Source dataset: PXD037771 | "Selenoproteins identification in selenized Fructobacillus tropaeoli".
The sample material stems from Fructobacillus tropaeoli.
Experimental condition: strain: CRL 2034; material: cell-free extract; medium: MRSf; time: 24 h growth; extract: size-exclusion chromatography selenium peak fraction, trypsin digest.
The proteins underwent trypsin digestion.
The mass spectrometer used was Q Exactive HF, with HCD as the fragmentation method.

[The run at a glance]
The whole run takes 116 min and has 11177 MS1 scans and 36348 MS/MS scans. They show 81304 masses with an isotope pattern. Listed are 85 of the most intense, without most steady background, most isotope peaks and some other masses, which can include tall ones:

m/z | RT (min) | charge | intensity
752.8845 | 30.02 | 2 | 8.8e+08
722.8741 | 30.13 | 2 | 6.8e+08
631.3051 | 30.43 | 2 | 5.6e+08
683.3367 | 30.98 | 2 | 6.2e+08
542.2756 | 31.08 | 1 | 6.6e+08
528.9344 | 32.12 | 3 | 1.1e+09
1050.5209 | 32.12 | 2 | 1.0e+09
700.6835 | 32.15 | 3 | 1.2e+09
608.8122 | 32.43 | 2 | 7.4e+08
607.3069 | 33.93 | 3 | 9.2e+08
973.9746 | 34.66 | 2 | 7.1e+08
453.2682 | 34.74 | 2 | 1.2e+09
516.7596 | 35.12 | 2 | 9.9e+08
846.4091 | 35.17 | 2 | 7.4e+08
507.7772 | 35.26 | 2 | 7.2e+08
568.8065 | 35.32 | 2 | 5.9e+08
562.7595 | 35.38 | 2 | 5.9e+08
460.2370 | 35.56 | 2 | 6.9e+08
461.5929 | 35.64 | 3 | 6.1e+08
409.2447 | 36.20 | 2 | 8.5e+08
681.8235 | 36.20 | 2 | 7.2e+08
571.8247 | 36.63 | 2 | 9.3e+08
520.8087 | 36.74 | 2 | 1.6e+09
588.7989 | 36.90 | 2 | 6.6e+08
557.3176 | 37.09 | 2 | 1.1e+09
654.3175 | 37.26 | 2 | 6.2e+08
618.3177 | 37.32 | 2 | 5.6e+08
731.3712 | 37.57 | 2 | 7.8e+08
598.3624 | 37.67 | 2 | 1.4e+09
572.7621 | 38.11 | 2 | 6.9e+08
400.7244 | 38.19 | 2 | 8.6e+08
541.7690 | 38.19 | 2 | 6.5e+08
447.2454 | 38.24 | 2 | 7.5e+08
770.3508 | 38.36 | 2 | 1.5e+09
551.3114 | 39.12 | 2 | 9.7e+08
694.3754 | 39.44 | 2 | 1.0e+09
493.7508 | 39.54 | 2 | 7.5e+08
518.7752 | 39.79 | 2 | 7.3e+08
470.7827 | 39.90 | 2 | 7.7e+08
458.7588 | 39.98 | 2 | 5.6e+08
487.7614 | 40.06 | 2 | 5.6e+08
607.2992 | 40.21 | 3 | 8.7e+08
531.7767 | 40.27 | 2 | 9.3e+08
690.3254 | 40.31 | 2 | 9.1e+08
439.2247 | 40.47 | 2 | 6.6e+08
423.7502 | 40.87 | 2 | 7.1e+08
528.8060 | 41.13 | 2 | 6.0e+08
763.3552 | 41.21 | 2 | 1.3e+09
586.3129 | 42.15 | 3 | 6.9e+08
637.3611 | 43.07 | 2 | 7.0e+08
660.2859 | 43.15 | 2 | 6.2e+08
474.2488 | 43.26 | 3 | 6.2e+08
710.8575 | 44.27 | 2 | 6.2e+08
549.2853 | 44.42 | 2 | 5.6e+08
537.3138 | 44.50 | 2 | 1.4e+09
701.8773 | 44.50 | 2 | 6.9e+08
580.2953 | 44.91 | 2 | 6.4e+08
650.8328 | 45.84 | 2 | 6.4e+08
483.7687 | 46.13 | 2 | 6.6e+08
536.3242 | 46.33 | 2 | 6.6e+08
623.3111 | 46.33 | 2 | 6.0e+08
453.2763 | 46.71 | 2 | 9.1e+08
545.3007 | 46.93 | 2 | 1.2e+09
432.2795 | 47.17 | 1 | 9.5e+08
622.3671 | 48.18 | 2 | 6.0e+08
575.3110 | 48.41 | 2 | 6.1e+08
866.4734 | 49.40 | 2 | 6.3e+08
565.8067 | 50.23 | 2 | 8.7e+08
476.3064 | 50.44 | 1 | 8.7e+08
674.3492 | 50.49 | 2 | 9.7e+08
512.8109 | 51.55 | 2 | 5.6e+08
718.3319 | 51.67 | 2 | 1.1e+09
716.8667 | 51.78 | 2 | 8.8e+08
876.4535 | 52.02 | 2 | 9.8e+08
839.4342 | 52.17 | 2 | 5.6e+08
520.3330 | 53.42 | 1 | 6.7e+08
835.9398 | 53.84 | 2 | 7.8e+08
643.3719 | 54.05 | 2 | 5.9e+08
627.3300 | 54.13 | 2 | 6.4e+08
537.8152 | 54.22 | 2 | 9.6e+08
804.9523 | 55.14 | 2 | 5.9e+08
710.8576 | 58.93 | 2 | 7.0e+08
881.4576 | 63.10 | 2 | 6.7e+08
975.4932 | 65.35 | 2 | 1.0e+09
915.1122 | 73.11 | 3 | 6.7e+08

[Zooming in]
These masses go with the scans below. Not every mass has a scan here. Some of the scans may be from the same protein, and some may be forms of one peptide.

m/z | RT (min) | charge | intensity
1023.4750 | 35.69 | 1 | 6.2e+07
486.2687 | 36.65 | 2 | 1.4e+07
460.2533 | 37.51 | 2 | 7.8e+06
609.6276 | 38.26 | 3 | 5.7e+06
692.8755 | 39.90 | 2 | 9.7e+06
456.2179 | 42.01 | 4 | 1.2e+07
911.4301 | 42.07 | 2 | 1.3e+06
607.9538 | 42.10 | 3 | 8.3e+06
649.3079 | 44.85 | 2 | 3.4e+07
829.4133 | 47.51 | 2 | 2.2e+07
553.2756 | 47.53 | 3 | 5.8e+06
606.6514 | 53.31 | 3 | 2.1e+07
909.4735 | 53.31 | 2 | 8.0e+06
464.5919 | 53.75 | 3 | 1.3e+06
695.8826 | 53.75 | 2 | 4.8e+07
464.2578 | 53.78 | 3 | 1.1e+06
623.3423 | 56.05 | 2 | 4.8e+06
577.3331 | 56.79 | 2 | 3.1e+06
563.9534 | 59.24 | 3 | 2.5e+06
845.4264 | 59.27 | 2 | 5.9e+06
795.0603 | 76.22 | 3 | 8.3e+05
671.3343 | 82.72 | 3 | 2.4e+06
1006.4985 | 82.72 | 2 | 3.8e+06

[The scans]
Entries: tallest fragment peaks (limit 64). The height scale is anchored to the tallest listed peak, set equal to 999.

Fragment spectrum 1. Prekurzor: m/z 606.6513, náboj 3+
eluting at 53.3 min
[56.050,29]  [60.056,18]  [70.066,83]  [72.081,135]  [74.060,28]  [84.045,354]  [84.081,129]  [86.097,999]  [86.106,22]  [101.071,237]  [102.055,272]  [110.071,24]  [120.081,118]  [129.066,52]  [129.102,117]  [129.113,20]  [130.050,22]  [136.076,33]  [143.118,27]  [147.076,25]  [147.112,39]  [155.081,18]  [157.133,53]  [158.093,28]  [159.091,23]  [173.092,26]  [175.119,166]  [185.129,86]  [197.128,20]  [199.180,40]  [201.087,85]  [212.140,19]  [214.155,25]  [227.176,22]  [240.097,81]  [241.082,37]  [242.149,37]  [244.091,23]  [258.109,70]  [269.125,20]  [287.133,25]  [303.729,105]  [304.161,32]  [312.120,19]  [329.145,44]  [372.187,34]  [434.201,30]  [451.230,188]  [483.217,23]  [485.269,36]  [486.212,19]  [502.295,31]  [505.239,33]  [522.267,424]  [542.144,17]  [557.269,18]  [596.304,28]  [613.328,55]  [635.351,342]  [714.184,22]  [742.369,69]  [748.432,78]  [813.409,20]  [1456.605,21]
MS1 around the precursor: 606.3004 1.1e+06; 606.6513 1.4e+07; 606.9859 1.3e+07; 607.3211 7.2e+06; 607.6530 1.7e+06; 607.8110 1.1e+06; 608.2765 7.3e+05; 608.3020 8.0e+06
Peak identities: 175.119 -> y1; 304.161 -> y2; 451.230 -> y3; 522.267 -> y4; 635.351 -> y5; 748.432 -> y6; 372.187 -> b3; 485.269 -> b4; 613.328 -> b5; 742.369 -> b6; 813.409 -> b7; 158.093 -> y1-NH3; 287.133 -> y2-NH3; 434.201 -> y3-NH3; 505.239 -> y4-NH3; 120.081 -> b2-H2O(2+); 596.304 -> b5-NH3; 157.133 -> internal LA-CO; 173.092 -> internal EA-CO; 185.129 -> internal LA; 199.180 -> internal LL-CO; 201.087 -> internal EA; 214.155 -> internal LQ-CO; 227.176 -> internal LL; 240.097 -> internal QE-H2O; 242.149 -> internal LQ; 244.091 -> internal QD; 258.109 -> internal QE; 329.145 -> internal QEA; 84.045 -> Imm-E-H2O; 84.081 -> Imm-K-NH3; 86.097 -> Imm-L/I; 101.071 -> Imm-Q; 102.055 -> Imm-E; 129.113 -> Imm-R
Candidate: KQDLQEAEQLLAFER (confidence 99%)
Source protein: Protein translocase subunit SecA (secA, A0ABM9MYS3)

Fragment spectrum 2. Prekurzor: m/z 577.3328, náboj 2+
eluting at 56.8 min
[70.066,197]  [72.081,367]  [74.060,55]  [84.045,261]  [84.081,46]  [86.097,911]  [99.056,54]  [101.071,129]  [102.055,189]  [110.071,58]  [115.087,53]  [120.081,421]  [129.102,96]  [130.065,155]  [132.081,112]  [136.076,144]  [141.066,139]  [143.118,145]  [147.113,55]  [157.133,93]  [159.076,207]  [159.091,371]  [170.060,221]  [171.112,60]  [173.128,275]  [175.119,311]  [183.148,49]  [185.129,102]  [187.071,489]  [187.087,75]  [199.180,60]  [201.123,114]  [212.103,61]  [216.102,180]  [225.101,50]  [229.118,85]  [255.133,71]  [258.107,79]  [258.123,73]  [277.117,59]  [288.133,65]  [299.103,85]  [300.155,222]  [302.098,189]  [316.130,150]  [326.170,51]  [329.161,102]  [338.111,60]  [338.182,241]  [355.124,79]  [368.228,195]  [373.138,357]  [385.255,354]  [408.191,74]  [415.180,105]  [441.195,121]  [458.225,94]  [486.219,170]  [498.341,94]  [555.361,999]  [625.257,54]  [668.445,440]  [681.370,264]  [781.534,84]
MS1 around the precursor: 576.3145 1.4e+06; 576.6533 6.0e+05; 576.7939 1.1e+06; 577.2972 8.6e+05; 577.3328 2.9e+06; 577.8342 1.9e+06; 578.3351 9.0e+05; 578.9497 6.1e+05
Peak identities: nothing assigned
Candidate: none found

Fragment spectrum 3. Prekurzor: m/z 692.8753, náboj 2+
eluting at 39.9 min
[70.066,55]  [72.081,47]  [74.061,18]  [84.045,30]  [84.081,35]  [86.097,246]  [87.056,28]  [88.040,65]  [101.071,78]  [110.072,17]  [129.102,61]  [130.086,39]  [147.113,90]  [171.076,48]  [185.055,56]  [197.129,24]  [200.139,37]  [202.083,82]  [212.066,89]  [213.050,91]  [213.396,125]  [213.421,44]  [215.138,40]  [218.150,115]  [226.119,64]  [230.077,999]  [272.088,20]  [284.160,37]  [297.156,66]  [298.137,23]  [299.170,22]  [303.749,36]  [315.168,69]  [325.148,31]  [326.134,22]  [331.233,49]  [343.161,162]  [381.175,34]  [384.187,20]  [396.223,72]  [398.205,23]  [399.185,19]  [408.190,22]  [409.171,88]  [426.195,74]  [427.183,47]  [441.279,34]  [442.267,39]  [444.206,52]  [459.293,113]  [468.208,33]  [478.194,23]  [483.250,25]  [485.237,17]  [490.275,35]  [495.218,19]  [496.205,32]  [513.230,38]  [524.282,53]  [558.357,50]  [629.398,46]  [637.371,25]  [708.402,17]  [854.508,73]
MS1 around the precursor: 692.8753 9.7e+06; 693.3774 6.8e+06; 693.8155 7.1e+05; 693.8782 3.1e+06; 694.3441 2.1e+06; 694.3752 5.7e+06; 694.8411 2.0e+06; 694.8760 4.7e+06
Peak identities: 147.113 -> y1; 218.150 -> y2; 331.233 -> y3; 459.293 -> y4; 558.357 -> y5; 629.398 -> y6; 854.508 -> y8; 230.077 -> b2; 343.161 -> b3; 444.206 -> b4; 129.102 -> y1-H2O; 130.086 -> y1-NH3; 200.139 -> y2-H2O; 441.279 -> y4-H2O; 442.267 -> y4-NH3; 212.066 -> b2-H2O; 213.050 -> b2-NH3; 325.148 -> b3-H2O; 326.134 -> b3-NH3; 426.195 -> b4-H2O; 427.183 -> b4-NH3; 513.230 -> b5-H2O; 88.040 -> a1; 202.083 -> a2; 315.168 -> a3; 197.129 -> internal LT-H2O; 215.138 -> internal LT; 226.119 -> internal PQ; 297.156 -> internal PQA; 299.170 -> internal QAV; 384.187 -> internal SPQA; 396.223 -> internal PQAV; 524.282 -> internal PQAVQ; 70.066 -> Imm-P; 72.081 -> Imm-V; 74.061 -> Imm-T; 84.045 -> Imm-Q-NH3; 84.081 -> Imm-K-NH3; 86.097 -> Imm-L/I; 87.056 -> Imm-N; 101.071 -> Imm-Q
Candidate: DNLTSPQAVQIAK (confidence 99%)
Source protein: Chromosome replication initiation protein dnaD (FTRO_0011720, A0A3F3H0G2)

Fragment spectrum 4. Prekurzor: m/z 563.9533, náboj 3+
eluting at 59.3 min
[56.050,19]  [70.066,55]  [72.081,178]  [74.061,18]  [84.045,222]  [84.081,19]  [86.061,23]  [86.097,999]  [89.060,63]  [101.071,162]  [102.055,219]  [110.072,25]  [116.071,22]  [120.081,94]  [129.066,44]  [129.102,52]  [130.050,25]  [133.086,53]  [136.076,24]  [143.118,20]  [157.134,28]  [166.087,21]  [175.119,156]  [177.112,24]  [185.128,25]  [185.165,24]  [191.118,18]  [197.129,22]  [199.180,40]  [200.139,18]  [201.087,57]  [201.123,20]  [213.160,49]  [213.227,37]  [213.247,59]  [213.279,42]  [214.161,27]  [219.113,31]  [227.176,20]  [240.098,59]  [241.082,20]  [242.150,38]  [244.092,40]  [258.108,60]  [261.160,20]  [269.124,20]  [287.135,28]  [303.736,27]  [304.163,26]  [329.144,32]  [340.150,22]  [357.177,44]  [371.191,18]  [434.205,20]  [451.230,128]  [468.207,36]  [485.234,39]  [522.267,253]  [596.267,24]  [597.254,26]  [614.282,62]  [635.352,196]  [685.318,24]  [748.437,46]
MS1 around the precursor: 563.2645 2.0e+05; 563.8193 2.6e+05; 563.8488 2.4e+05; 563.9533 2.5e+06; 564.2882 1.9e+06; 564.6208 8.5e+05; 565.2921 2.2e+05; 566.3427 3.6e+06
Relative to scan 1, the neutral mass is about 128.09 Da lighter. The peaks in common include scan 1's y1, y2, y3, y4, y5 and y6. Shifted by that mass: that scan's b3 to 244.092 (b2 here), b4 to 357.177 (b3 here), b5 to 485.234 (b4 here), b6 to 614.282 (b5 here), b7 to 685.318 (b6 here).
Peak identities: 175.119 -> y1; 304.163 -> y2; 451.230 -> y3; 522.267 -> y4; 635.352 -> y5; 748.437 -> y6; 244.092 -> b2; 357.177 -> b3; 485.234 -> b4; 614.282 -> b5; 685.318 -> b6; 287.135 -> y2-NH3; 434.205 -> y3-NH3; 340.150 -> b3-NH3; 468.207 -> b4-NH3; 596.267 -> b5-H2O; 597.254 -> b5-NH3; 101.071 -> a1; 157.134 -> internal LA-CO; 185.128 -> internal LA; 191.118 -> internal AF-CO; 199.180 -> internal LL-CO; 201.087 -> internal EA; 219.113 -> internal AF; 227.176 -> internal LL; 240.098 -> internal QE-H2O; 242.150 -> internal LQ; 258.108 -> internal QE; 329.144 -> internal QEA; 371.191 -> internal LQE; 84.045 -> Imm-E-H2O; 86.097 -> Imm-L/I; 102.055 -> Imm-E; 120.081 -> Imm-F
Candidate: QDLQEAEQLLAFER (confidence 99%)
Source protein: Protein translocase subunit SecA (secA, A0ABM9MYS3)

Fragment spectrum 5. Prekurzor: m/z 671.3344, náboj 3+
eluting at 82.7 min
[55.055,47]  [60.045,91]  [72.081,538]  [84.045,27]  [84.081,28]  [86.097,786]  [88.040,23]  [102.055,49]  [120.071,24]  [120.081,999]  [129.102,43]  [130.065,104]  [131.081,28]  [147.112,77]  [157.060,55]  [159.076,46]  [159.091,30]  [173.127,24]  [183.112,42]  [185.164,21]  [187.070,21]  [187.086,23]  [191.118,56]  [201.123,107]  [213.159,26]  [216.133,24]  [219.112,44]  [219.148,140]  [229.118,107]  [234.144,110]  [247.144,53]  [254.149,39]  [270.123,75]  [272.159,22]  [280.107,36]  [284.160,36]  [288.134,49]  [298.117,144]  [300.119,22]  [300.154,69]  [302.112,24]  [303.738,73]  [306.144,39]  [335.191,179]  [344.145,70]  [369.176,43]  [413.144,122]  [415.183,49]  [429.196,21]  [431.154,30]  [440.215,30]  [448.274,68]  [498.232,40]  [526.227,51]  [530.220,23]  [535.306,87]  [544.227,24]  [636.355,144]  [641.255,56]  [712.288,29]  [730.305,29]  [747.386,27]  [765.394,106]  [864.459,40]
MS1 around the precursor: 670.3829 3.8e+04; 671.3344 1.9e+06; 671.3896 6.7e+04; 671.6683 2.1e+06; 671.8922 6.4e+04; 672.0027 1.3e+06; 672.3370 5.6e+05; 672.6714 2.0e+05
Peak identities: 147.112 -> y1; 234.144 -> y2; 335.191 -> y3; 448.274 -> y4; 535.306 -> y5; 636.355 -> y6; 765.394 -> y7; 864.459 -> y8; 431.154 -> b3; 730.305 -> b6; 129.102 -> y1-H2O; 216.133 -> y2-H2O; 747.386 -> y7-H2O; 298.117 -> b2-H2O; 413.144 -> b3-H2O; 526.227 -> b4-H2O; 641.255 -> b5-H2O; 712.288 -> b6-H2O; 102.055 -> a1; 288.134 -> a2; 131.081 -> internal SA-CO; 159.076 -> internal SA; 173.127 -> internal LS-CO; 183.112 -> internal LS-H2O; 187.070 -> internal DA; 191.118 -> internal AF-CO; 201.123 -> internal LS; 219.112 -> internal AF; 219.148 -> internal FV-CO; 229.118 -> internal DL; 247.144 -> internal FV; 254.149 -> internal ALS-H2O; 272.159 -> internal ALS; 300.154 -> internal LDA; 302.112 -> internal WD; 306.144 -> internal SAF; 344.145 -> internal DLD; 415.183 -> internal DLDA; 530.220 -> internal WDLD; 60.045 -> Imm-S; 72.081 -> Imm-V; 84.045 -> Imm-E-H2O; 84.081 -> Imm-K-NH3; 86.097 -> Imm-L/I; 88.040 -> Imm-D; 120.081 -> Imm-F; 159.091 -> Imm-W
Candidate: EWDLDALSAFVETSLTSK (confidence 99%)
Source protein: Protein translocase subunit SecA (secA, A0ABM9MYS3)

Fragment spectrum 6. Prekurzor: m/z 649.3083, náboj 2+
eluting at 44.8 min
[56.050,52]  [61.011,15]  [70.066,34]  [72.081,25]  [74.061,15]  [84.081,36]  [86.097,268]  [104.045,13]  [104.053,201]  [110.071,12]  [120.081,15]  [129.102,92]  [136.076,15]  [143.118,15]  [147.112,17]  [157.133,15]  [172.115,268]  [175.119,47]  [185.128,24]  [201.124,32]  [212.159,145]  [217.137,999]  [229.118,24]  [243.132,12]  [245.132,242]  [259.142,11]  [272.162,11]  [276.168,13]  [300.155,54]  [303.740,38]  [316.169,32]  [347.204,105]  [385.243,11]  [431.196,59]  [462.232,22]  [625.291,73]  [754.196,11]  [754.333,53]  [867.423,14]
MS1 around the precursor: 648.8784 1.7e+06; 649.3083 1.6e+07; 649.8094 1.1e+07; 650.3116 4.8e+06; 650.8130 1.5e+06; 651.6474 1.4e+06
Peak identities: 175.119 -> y1; 276.168 -> y2; 347.204 -> y3; 462.232 -> y4; 625.291 -> y5; 754.333 -> y6; 867.423 -> y7; 245.132 -> b2; 316.169 -> b3; 431.196 -> b4; 259.142 -> y2-NH3; 217.137 -> a2; 157.133 -> internal IA-CO; 185.128 -> internal IA; 201.124 -> internal DI-CO; 229.118 -> internal DI; 243.132 -> internal IE; 300.155 -> internal IAD; 74.061 -> Imm-T; 86.097 -> Imm-L/I; 104.053 -> Imm-M; 136.076 -> Imm-Y
Candidate: MIADIEYDATR (confidence 99%)
Source protein: Protein translocase subunit SecA (secA, A0ABM9MYS3)

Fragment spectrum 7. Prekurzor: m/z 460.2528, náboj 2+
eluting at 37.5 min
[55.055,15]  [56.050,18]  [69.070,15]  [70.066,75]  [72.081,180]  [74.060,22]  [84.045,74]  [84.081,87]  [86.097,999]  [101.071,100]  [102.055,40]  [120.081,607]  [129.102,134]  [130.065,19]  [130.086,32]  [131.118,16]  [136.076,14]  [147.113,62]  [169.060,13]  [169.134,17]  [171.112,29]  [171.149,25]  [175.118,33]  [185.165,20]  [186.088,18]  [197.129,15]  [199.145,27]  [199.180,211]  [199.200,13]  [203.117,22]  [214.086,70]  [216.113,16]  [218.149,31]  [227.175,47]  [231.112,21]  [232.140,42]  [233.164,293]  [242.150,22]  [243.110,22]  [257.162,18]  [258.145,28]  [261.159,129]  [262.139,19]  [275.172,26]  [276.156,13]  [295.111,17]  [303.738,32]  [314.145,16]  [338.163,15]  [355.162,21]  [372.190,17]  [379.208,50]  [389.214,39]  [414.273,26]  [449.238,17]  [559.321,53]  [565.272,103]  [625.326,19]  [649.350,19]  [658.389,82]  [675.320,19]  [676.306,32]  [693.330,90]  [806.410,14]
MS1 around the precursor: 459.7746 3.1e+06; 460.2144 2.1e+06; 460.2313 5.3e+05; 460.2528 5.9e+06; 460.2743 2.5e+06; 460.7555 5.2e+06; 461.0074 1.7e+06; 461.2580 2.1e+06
Peak identities: 175.118 -> y1; 232.140 -> y2; 379.208 -> y3; 565.272 -> y5; 693.330 -> y6; 806.410 -> y7; 227.175 -> b2; 675.320 -> y6-H2O; 676.306 -> y6-NH3; 338.163 -> y6-H2O(2+); 199.180 -> a2; 186.088 -> internal QG; 242.150 -> internal LQ; 84.045 -> Imm-E-H2O; 86.097 -> Imm-L/I; 101.071 -> Imm-Q; 102.055 -> Imm-E; 120.081 -> Imm-F
Candidate: ILQGEFGR (confidence 99%)
Source protein: Chromosome replication initiation protein dnaD (FTRO_0011720, A0A3F3H0G2)

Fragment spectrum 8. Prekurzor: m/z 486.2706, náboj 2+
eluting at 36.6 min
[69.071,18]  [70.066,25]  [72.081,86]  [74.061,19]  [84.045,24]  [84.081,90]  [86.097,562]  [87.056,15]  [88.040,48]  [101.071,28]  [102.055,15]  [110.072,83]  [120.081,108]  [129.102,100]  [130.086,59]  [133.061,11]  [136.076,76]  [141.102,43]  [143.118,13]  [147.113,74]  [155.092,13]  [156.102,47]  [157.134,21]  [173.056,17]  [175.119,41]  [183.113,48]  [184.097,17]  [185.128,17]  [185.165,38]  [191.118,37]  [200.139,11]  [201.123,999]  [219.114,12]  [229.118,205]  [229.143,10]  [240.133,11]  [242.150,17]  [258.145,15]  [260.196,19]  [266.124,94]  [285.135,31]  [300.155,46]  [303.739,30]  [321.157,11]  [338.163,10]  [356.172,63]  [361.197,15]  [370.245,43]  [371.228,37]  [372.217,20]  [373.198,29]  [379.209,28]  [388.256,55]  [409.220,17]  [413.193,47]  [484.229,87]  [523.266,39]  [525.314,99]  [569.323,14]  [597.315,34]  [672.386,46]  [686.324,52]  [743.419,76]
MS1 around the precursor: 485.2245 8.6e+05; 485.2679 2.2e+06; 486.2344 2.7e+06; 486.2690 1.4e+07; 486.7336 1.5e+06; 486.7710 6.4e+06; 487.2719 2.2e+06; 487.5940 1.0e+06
Peak identities: 147.113 -> y1; 260.196 -> y2; 388.256 -> y3; 525.314 -> y4; 672.386 -> y5; 743.419 -> y6; 372.217 -> y6(2+); 229.118 -> b2; 300.155 -> b3; 129.102 -> y1-H2O; 130.086 -> y1-NH3; 370.245 -> y3-H2O; 371.228 -> y3-NH3; 88.040 -> a1; 201.123 -> a2; 157.134 -> internal IA-CO; 185.128 -> internal IA; 191.118 -> internal AF-CO; 219.114 -> internal AF; 242.150 -> internal QL; 266.124 -> internal HQ; 285.135 -> internal FH; 356.172 -> internal AFH; 379.209 -> internal HQL; 413.193 -> internal FHQ; 484.229 -> internal AFHQ; 84.045 -> Imm-Q-NH3; 84.081 -> Imm-K-NH3; 86.097 -> Imm-L/I; 101.071 -> Imm-Q; 110.072 -> Imm-H; 120.081 -> Imm-F
Candidate: DIAFHQLK (confidence 99%)
Source protein: Valine--tRNA ligase (valS, A0A3F3H013)

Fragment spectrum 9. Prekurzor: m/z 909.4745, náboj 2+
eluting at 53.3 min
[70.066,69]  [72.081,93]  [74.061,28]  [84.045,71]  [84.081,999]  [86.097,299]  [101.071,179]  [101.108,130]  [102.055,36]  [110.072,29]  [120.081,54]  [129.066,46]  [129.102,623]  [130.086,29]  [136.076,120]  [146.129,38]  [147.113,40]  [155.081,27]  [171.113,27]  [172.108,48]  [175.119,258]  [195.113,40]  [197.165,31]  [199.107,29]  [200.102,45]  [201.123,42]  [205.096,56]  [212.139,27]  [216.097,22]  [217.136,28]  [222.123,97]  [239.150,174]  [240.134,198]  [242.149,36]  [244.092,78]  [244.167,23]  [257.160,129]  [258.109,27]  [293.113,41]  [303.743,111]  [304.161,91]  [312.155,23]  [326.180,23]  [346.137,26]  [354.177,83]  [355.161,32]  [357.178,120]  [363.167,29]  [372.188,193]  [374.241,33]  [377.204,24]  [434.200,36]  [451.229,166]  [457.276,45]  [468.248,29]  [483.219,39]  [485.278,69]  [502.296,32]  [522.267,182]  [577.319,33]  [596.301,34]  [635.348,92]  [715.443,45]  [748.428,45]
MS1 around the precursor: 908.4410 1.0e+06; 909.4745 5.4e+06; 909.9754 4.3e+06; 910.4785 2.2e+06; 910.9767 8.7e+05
The same neutral mass as scan 1, at another charge and at about the same time. Recurring here: scan 1's b3, y1, y2, y3, y4, y5 and y6.
Peak identities: 175.119 -> y1; 304.161 -> y2; 451.229 -> y3; 522.267 -> y4; 635.348 -> y5; 748.428 -> y6; 257.160 -> b2; 372.188 -> b3; 434.200 -> y3-NH3; 239.150 -> b2-H2O; 240.134 -> b2-NH3; 354.177 -> b3-H2O; 355.161 -> b3-NH3; 468.248 -> b4-NH3; 596.301 -> b5-NH3; 101.108 -> a1; 357.178 -> internal QDL; 84.045 -> Imm-E-H2O; 84.081 -> Imm-K-NH3; 86.097 -> Imm-L/I; 101.071 -> Imm-Q; 102.055 -> Imm-E; 120.081 -> Imm-F
Candidate: KQDLQEAEQLLAFER (confidence 99%)
Source protein: Protein translocase subunit SecA (secA, A0ABM9MYS3)

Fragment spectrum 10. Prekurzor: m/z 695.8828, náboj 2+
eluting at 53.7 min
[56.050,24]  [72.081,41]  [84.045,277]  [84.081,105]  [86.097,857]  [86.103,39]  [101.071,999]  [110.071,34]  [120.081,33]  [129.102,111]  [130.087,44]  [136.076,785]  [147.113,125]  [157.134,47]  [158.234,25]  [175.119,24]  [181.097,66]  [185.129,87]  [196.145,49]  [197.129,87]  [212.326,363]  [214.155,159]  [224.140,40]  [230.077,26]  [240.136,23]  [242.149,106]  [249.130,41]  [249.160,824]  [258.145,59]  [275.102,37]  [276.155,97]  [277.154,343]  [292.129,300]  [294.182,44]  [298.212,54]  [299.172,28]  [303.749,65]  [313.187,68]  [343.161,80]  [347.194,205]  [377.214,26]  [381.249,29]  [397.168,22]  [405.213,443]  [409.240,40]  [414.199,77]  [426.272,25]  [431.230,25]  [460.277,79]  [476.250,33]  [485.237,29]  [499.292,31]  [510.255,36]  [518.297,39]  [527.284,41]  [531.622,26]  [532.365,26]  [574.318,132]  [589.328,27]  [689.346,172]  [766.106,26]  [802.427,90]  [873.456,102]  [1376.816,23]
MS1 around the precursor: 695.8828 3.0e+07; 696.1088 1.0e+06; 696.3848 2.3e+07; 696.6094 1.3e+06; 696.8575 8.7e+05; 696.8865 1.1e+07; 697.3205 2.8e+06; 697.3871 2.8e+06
Peak identities: 147.113 -> y1; 276.155 -> y2; 347.194 -> y3; 460.277 -> y4; 574.318 -> y5; 689.346 -> y6; 802.427 -> y7; 277.154 -> b2; 405.213 -> b3; 518.297 -> b4; 589.328 -> b5; 129.102 -> y1-H2O; 130.087 -> y1-NH3; 258.145 -> y2-H2O; 249.160 -> a2; 377.214 -> a3; 157.134 -> internal LA-CO; 185.129 -> internal LA; 214.155 -> internal QL-CO; 230.077 -> internal DN; 242.149 -> internal QL; 292.129 -> internal YQ; 298.212 -> internal LAL; 299.172 -> internal NLA; 313.187 -> internal QLA; 343.161 -> internal LDN; 414.199 -> internal ALDN; 426.272 -> internal QLAL; 476.250 -> internal YQLA; 84.045 -> Imm-E-H2O; 84.081 -> Imm-K-NH3; 86.097 -> Imm-L/I; 101.071 -> Imm-Q; 136.076 -> Imm-Y
Candidate: LYQLALDNLAEK (confidence 99%)
Source protein: Protein translocase subunit SecA (secA, A0ABM9MYS3)

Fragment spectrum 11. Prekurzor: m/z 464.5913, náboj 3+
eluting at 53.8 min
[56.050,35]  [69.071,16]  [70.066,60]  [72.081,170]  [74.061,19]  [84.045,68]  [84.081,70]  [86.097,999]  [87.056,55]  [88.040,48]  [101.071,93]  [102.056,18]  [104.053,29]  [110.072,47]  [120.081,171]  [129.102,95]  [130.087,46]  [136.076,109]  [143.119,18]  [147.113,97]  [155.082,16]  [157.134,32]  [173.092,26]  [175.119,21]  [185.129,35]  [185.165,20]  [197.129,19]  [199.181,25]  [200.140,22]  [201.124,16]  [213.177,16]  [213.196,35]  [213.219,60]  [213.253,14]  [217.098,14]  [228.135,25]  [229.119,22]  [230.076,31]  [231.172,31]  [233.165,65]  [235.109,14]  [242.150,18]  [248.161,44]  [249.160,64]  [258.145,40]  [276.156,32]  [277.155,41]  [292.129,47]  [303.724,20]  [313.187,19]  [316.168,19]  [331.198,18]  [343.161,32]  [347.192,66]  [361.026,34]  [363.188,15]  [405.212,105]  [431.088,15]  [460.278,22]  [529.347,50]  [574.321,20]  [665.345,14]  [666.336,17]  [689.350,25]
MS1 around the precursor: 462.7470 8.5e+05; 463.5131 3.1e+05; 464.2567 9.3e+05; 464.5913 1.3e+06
Peak identities: 147.113 -> y1; 74.061 -> y1(2+); 276.156 -> y2; 347.192 -> y3; 460.278 -> y4; 574.321 -> y5; 689.350 -> y6; 277.155 -> b2; 405.212 -> b3; 129.102 -> y1-H2O; 130.087 -> y1-NH3; 258.145 -> y2-H2O; 249.160 -> a2; 157.134 -> internal LA-CO; 185.129 -> internal LA; 200.140 -> internal NL-CO; 201.124 -> internal LD-CO; 228.135 -> internal NL; 229.119 -> internal LD; 230.076 -> internal DN; 242.150 -> internal QL; 292.129 -> internal YQ; 313.187 -> internal QLA; 343.161 -> internal LDN; 84.045 -> Imm-E-H2O; 84.081 -> Imm-K-NH3; 86.097 -> Imm-L/I; 87.056 -> Imm-N; 88.040 -> Imm-D; 101.071 -> Imm-Q; 102.056 -> Imm-E; 136.076 -> Imm-Y
Candidate: LYQLALDNLAEK selected as M+1 (confidence 99%)
Source protein: Protein translocase subunit SecA (secA, A0ABM9MYS3)

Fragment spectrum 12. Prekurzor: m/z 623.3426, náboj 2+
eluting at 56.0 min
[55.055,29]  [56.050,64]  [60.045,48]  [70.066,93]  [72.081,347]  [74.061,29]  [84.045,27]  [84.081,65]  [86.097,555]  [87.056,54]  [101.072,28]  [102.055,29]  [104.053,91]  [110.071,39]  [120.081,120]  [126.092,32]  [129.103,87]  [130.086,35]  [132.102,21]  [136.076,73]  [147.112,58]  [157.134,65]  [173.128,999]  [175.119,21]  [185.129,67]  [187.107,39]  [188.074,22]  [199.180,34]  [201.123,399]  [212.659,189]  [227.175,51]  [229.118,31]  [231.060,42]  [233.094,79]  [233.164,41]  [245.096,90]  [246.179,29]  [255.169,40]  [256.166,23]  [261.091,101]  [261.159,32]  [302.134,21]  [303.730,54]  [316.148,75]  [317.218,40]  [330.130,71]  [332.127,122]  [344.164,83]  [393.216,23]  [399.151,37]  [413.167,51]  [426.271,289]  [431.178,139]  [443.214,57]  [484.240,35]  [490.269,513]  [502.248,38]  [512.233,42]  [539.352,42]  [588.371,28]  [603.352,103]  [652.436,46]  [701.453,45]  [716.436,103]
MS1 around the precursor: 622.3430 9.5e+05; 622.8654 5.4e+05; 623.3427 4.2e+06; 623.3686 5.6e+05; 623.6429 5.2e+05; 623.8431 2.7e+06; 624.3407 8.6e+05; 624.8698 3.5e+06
Peak identities: 147.112 -> y1; 246.179 -> y2; 393.216 -> y3; 490.269 -> y4; 603.352 -> y5; 716.436 -> y6; 201.123 -> b2; 316.148 -> b3; 431.178 -> b4; 129.103 -> y1-H2O; 130.086 -> y1-NH3; 426.271 -> y4-CH4SO; 539.352 -> y5-CH4SO; 652.436 -> y6-CH4SO; 413.167 -> b4-H2O; 512.233 -> b5-H2O; 60.045 -> a1; 173.128 -> a2; 199.180 -> internal LL-CO; 227.175 -> internal LL; 229.118 -> internal LD; 231.060 -> internal DD; 245.096 -> internal PM[+15.9949]; 330.130 -> internal DDV; 344.164 -> internal PM[+15.9949]V; 443.214 -> internal LDDV; 70.066 -> Imm-P; 72.081 -> Imm-V; 84.081 -> Imm-K-NH3; 86.097 -> Imm-L/I; 104.053 -> Imm-M
Candidate: SLDDVLLPM[+15.9949]VK (confidence 99%)
Source protein: Protein translocase subunit SecA (secA, A0ABM9MYS3)

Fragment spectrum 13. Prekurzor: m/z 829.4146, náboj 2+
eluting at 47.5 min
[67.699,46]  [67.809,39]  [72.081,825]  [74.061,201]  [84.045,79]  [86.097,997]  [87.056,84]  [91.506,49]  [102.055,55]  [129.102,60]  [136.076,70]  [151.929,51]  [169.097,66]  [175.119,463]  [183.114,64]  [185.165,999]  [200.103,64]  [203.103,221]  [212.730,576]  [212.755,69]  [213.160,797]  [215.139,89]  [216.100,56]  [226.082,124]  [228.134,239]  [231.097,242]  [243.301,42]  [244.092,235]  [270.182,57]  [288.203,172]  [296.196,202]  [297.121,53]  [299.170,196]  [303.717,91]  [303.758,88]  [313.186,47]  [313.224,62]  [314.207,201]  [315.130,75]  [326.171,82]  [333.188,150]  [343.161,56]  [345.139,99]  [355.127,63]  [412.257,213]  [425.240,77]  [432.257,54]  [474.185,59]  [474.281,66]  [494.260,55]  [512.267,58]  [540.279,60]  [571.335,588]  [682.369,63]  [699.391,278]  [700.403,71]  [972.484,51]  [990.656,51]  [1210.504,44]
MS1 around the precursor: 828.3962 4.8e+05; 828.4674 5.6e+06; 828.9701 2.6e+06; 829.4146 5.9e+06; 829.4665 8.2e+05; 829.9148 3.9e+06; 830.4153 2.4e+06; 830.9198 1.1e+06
Peak identities: 175.119 -> y1; 288.203 -> y2; 474.281 -> y3; 571.335 -> y4; 699.391 -> y5; 972.484 -> y8; 213.160 -> b2; 314.207 -> b3; 682.369 -> y5-NH3; 296.196 -> b3-H2O; 425.240 -> b4-H2O; 185.165 -> a2; 203.103 -> internal TE-CO; 215.139 -> internal LT; 216.100 -> internal EN-CO; 226.082 -> internal EN-H2O; 231.097 -> internal TE; 244.092 -> internal EN; 297.121 -> internal NEA-H2O; 315.130 -> internal NEA; 345.139 -> internal TEN; 474.185 -> internal TENE; 72.081 -> Imm-V; 74.061 -> Imm-T; 84.045 -> Imm-E-H2O; 86.097 -> Imm-L/I; 87.056 -> Imm-N; 102.055 -> Imm-E
Candidate: VLTENEASDQPWLR (confidence 99%)
Source protein: NTP pyrophosphohydrolase including oxidative damage repair enzymes (FTRO_0031770, A0A3F3GZ41)
Looks chimeric with: AGVIAINQSNAALVSAR, charge 2, m/z 827.97; its peaks: 228.134 -> b3; 333.188 -> y3; 412.257 -> b5; 432.257 -> y4

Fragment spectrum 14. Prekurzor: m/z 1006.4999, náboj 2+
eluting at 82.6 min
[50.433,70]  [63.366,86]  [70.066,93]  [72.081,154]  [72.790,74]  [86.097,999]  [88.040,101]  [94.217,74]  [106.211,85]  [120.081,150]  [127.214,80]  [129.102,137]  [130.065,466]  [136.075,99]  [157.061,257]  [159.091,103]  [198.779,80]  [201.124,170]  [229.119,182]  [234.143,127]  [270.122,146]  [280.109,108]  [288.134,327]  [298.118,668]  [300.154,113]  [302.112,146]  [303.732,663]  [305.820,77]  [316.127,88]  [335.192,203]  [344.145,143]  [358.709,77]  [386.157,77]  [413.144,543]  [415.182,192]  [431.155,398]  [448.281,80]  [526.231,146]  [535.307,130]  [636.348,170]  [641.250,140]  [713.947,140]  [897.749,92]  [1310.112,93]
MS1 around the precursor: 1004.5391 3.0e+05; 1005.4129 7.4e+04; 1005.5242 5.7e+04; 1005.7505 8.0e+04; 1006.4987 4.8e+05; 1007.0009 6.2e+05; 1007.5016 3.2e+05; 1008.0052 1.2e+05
The same neutral mass as scan 5, at another charge and at about the same time. Recurring here: that scan's b3, y2, y3, y4, y5 and y6.
Peak identities: 234.143 -> y2; 335.192 -> y3; 448.281 -> y4; 535.307 -> y5; 636.348 -> y6; 316.127 -> b2; 431.155 -> b3; 129.102 -> y1-H2O; 298.118 -> b2-H2O; 413.144 -> b3-H2O; 526.231 -> b4-H2O; 641.250 -> b5-H2O; 288.134 -> a2; 201.124 -> internal LS; 229.119 -> internal DL; 300.154 -> internal LDA; 302.112 -> internal WD; 344.145 -> internal DLD; 415.182 -> internal DLDA; 72.081 -> Imm-V; 86.097 -> Imm-L/I; 88.040 -> Imm-D; 120.081 -> Imm-F; 159.091 -> Imm-W
Candidate: EWDLDALSAFVETSLTSK (confidence 90%)
Source protein: Protein translocase subunit SecA (secA, A0ABM9MYS3)

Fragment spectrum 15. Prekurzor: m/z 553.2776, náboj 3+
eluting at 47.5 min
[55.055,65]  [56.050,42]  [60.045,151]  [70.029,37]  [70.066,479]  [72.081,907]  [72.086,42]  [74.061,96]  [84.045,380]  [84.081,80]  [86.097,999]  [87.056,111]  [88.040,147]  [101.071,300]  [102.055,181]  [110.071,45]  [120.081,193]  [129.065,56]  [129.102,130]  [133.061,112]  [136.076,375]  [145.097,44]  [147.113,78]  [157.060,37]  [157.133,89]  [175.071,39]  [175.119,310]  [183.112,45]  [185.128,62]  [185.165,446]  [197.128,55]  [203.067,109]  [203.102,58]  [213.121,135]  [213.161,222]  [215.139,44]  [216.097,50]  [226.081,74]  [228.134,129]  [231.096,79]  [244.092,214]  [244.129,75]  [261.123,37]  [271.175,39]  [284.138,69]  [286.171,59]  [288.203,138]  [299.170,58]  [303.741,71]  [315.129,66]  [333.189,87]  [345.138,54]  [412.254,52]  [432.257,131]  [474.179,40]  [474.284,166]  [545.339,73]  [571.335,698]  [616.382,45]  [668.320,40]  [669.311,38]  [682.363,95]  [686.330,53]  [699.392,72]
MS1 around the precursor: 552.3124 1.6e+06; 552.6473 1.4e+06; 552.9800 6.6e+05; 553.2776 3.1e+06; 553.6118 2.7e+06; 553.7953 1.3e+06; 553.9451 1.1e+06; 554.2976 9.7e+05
The same neutral mass as scan 13, at another charge and at about the same time. The peaks in common include scan 13's b2, y1, y2, y3, y4 and y5.
Peak identities: 175.119 -> y1; 288.203 -> y2; 474.284 -> y3; 571.335 -> y4; 286.171 -> y4(2+); 699.392 -> y5; 213.161 -> b2; 686.330 -> b6; 271.175 -> y2-NH3; 682.363 -> y5-NH3; 668.320 -> b6-H2O; 669.311 -> b6-NH3; 185.165 -> a2; 175.071 -> internal SD-CO; 197.128 -> internal LT-H2O; 203.067 -> internal SD; 203.102 -> internal TE-CO; 215.139 -> internal LT; 216.097 -> internal EN-CO; 226.081 -> internal EN-H2O; 231.096 -> internal TE; 244.092 -> internal EN; 284.138 -> internal PW; 315.129 -> internal NEA; 345.138 -> internal TEN; 60.045 -> Imm-S; 70.066 -> Imm-P; 72.081 -> Imm-V; 74.061 -> Imm-T; 84.045 -> Imm-E-H2O; 86.097 -> Imm-L/I; 87.056 -> Imm-N; 88.040 -> Imm-D; 101.071 -> Imm-Q; 102.055 -> Imm-E
Candidate: VLTENEASDQPWLR (confidence 99%)
Source protein: NTP pyrophosphohydrolase including oxidative damage repair enzymes (FTRO_0031770, A0A3F3GZ41)
Looks chimeric with: AGVIAINQSNAALVSAR, charge 3, m/z 552.31; its peaks: 129.065 -> b2; 228.134 -> b3; 333.189 -> y3; 412.254 -> b5; 432.257 -> y4; 545.339 -> y5; 616.382 -> y6

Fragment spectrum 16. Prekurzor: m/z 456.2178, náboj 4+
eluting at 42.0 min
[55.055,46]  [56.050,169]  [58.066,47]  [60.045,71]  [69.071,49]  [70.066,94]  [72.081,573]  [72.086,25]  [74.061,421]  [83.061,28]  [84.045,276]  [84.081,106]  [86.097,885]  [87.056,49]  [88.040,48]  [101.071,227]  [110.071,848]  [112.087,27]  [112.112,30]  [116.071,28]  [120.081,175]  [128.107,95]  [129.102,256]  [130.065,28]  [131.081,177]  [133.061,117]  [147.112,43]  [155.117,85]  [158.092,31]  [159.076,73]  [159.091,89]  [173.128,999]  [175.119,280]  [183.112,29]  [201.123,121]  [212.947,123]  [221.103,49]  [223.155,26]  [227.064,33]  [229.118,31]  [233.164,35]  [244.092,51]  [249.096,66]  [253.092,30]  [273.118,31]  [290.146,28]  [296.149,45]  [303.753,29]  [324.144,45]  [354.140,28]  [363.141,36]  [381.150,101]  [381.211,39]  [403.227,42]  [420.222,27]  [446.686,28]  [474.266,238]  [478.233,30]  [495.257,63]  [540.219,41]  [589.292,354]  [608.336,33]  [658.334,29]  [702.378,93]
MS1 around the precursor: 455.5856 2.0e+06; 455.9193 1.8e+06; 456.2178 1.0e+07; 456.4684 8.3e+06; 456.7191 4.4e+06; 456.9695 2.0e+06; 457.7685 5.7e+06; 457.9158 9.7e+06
Peak identities: 175.119 -> y1; 290.146 -> y2; 403.227 -> y3; 474.266 -> y4; 589.292 -> y5; 702.378 -> y6; 420.222 -> y7(2+); 201.123 -> b2; 158.092 -> y1-NH3; 273.118 -> y2-NH3; 183.112 -> b2-H2O; 74.061 -> a1; 173.128 -> a2; 229.118 -> internal ID; 244.092 -> internal DQ; 253.092 -> internal DH; 296.149 -> internal HW-CO; 324.144 -> internal HW; 354.140 -> internal TDH; 381.150 -> internal DQH; 540.219 -> internal HWTD; 72.081 -> Imm-V; 84.045 -> Imm-Q-NH3; 86.097 -> Imm-L/I; 88.040 -> Imm-D; 101.071 -> Imm-Q; 110.071 -> Imm-H; 112.087 -> Imm-R-NH3; 159.091 -> Imm-W
Candidate: TVDQHWTDHIDALDR (confidence 99%)
Source protein: Protein translocase subunit SecA (secA, A0ABM9MYS3)

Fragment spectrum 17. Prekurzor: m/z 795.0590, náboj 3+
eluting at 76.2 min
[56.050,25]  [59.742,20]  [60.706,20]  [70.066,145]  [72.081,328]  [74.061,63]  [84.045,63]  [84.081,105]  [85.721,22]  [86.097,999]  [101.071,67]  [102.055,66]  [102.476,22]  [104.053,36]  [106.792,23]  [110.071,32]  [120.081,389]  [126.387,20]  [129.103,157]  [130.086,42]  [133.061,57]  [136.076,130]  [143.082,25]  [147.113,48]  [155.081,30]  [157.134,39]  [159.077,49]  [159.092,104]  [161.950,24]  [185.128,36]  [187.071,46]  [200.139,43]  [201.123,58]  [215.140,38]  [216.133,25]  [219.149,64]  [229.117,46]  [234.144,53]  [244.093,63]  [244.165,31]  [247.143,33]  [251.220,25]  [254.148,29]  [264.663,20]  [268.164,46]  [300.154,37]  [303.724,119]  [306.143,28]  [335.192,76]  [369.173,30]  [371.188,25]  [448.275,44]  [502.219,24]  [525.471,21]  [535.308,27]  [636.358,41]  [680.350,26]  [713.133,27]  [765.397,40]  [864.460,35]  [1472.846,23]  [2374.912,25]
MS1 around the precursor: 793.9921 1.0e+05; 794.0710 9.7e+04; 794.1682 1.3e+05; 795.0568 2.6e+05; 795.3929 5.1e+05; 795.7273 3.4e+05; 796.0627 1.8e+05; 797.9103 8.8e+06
Relative to scan 14, this peptide measures about 371.17 Da heavier. The peaks in common include that scan's y2, y3, y4, y5 and y6.
Peak identities: 147.113 -> y1; 74.061 -> y1(2+); 234.144 -> y2; 335.192 -> y3; 448.275 -> y4; 535.308 -> y5; 636.358 -> y6; 765.397 -> y7; 864.460 -> y8; 244.093 -> b2; 129.103 -> y1-H2O; 130.086 -> y1-NH3; 216.133 -> y2-H2O; 159.092 -> y3-H2O(2+); 157.134 -> internal AL-CO; 159.077 -> internal SA; 185.128 -> internal AL; 187.071 -> internal DA; 201.123 -> internal LS; 215.140 -> internal LT; 219.149 -> internal FV-CO; 229.117 -> internal DL; 247.143 -> internal FV; 300.154 -> internal LDA; 306.143 -> internal SAF; 72.081 -> Imm-V; 84.045 -> Imm-E-H2O; 84.081 -> Imm-K-NH3; 86.097 -> Imm-L/I; 101.071 -> Imm-Q; 102.055 -> Imm-E; 120.081 -> Imm-F
Candidate: DQKEWDLDALSAFVETSLTSK (confidence 90%)
Source protein: Protein translocase subunit SecA (secA, A0ABM9MYS3)

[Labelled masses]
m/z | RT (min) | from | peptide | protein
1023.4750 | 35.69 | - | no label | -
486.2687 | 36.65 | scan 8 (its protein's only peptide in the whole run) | DIAFHQLK | valS (rests on one peptide)
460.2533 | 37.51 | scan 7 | ILQGEFGR | Chromosome replication initiation protein dnaD (A0A3F3H0G2)
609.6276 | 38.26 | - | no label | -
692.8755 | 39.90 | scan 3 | DNLTSPQAVQIAK | Chromosome replication initiation protein dnaD (A0A3F3H0G2)
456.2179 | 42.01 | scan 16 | TVDQHWTDHIDALDR | secA
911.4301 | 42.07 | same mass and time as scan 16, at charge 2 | TVDQHWTDHIDALDR | secA
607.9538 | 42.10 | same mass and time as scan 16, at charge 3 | TVDQHWTDHIDALDR | secA
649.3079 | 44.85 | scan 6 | MIADIEYDATR | secA
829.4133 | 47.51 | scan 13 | VLTENEASDQPWLR | NTP pyrophosphohydrolase including oxidative damage repair enzymes (A0A3F3GZ41)
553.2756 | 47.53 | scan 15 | VLTENEASDQPWLR | NTP pyrophosphohydrolase including oxidative damage repair enzymes (A0A3F3GZ41)
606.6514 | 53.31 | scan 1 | KQDLQEAEQLLAFER | secA
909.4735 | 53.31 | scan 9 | KQDLQEAEQLLAFER | secA
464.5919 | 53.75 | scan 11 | LYQLALDNLAEK selected as M+1 | secA
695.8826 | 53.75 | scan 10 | LYQLALDNLAEK | secA
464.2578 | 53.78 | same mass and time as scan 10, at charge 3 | LYQLALDNLAEK | secA
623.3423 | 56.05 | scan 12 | SLDDVLLPM[+15.9949]VK | secA
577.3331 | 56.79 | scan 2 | no label | -
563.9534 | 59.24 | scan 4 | QDLQEAEQLLAFER | secA
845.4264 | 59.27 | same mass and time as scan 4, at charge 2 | QDLQEAEQLLAFER | secA
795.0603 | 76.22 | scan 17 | DQKEWDLDALSAFVETSLTSK | secA
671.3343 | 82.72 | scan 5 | EWDLDALSAFVETSLTSK | secA
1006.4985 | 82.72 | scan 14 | EWDLDALSAFVETSLTSK | secA

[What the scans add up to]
- Scans 1, 4, 5, 6, 9, 10, 11, 12, 14, 16 and 17: 8 peptides of Protein translocase subunit SecA (secA, A0ABM9MYS3). These scans cover residues 654-664, 679-699, 718-744, 750-764 and 794-804 of its 817 residues.
- Scans 3 and 7: 2 peptides of Chromosome replication initiation protein dnaD (FTRO_0011720, A0A3F3H0G2). These scans cover residues 126-133 and 185-197 of its 233 residues.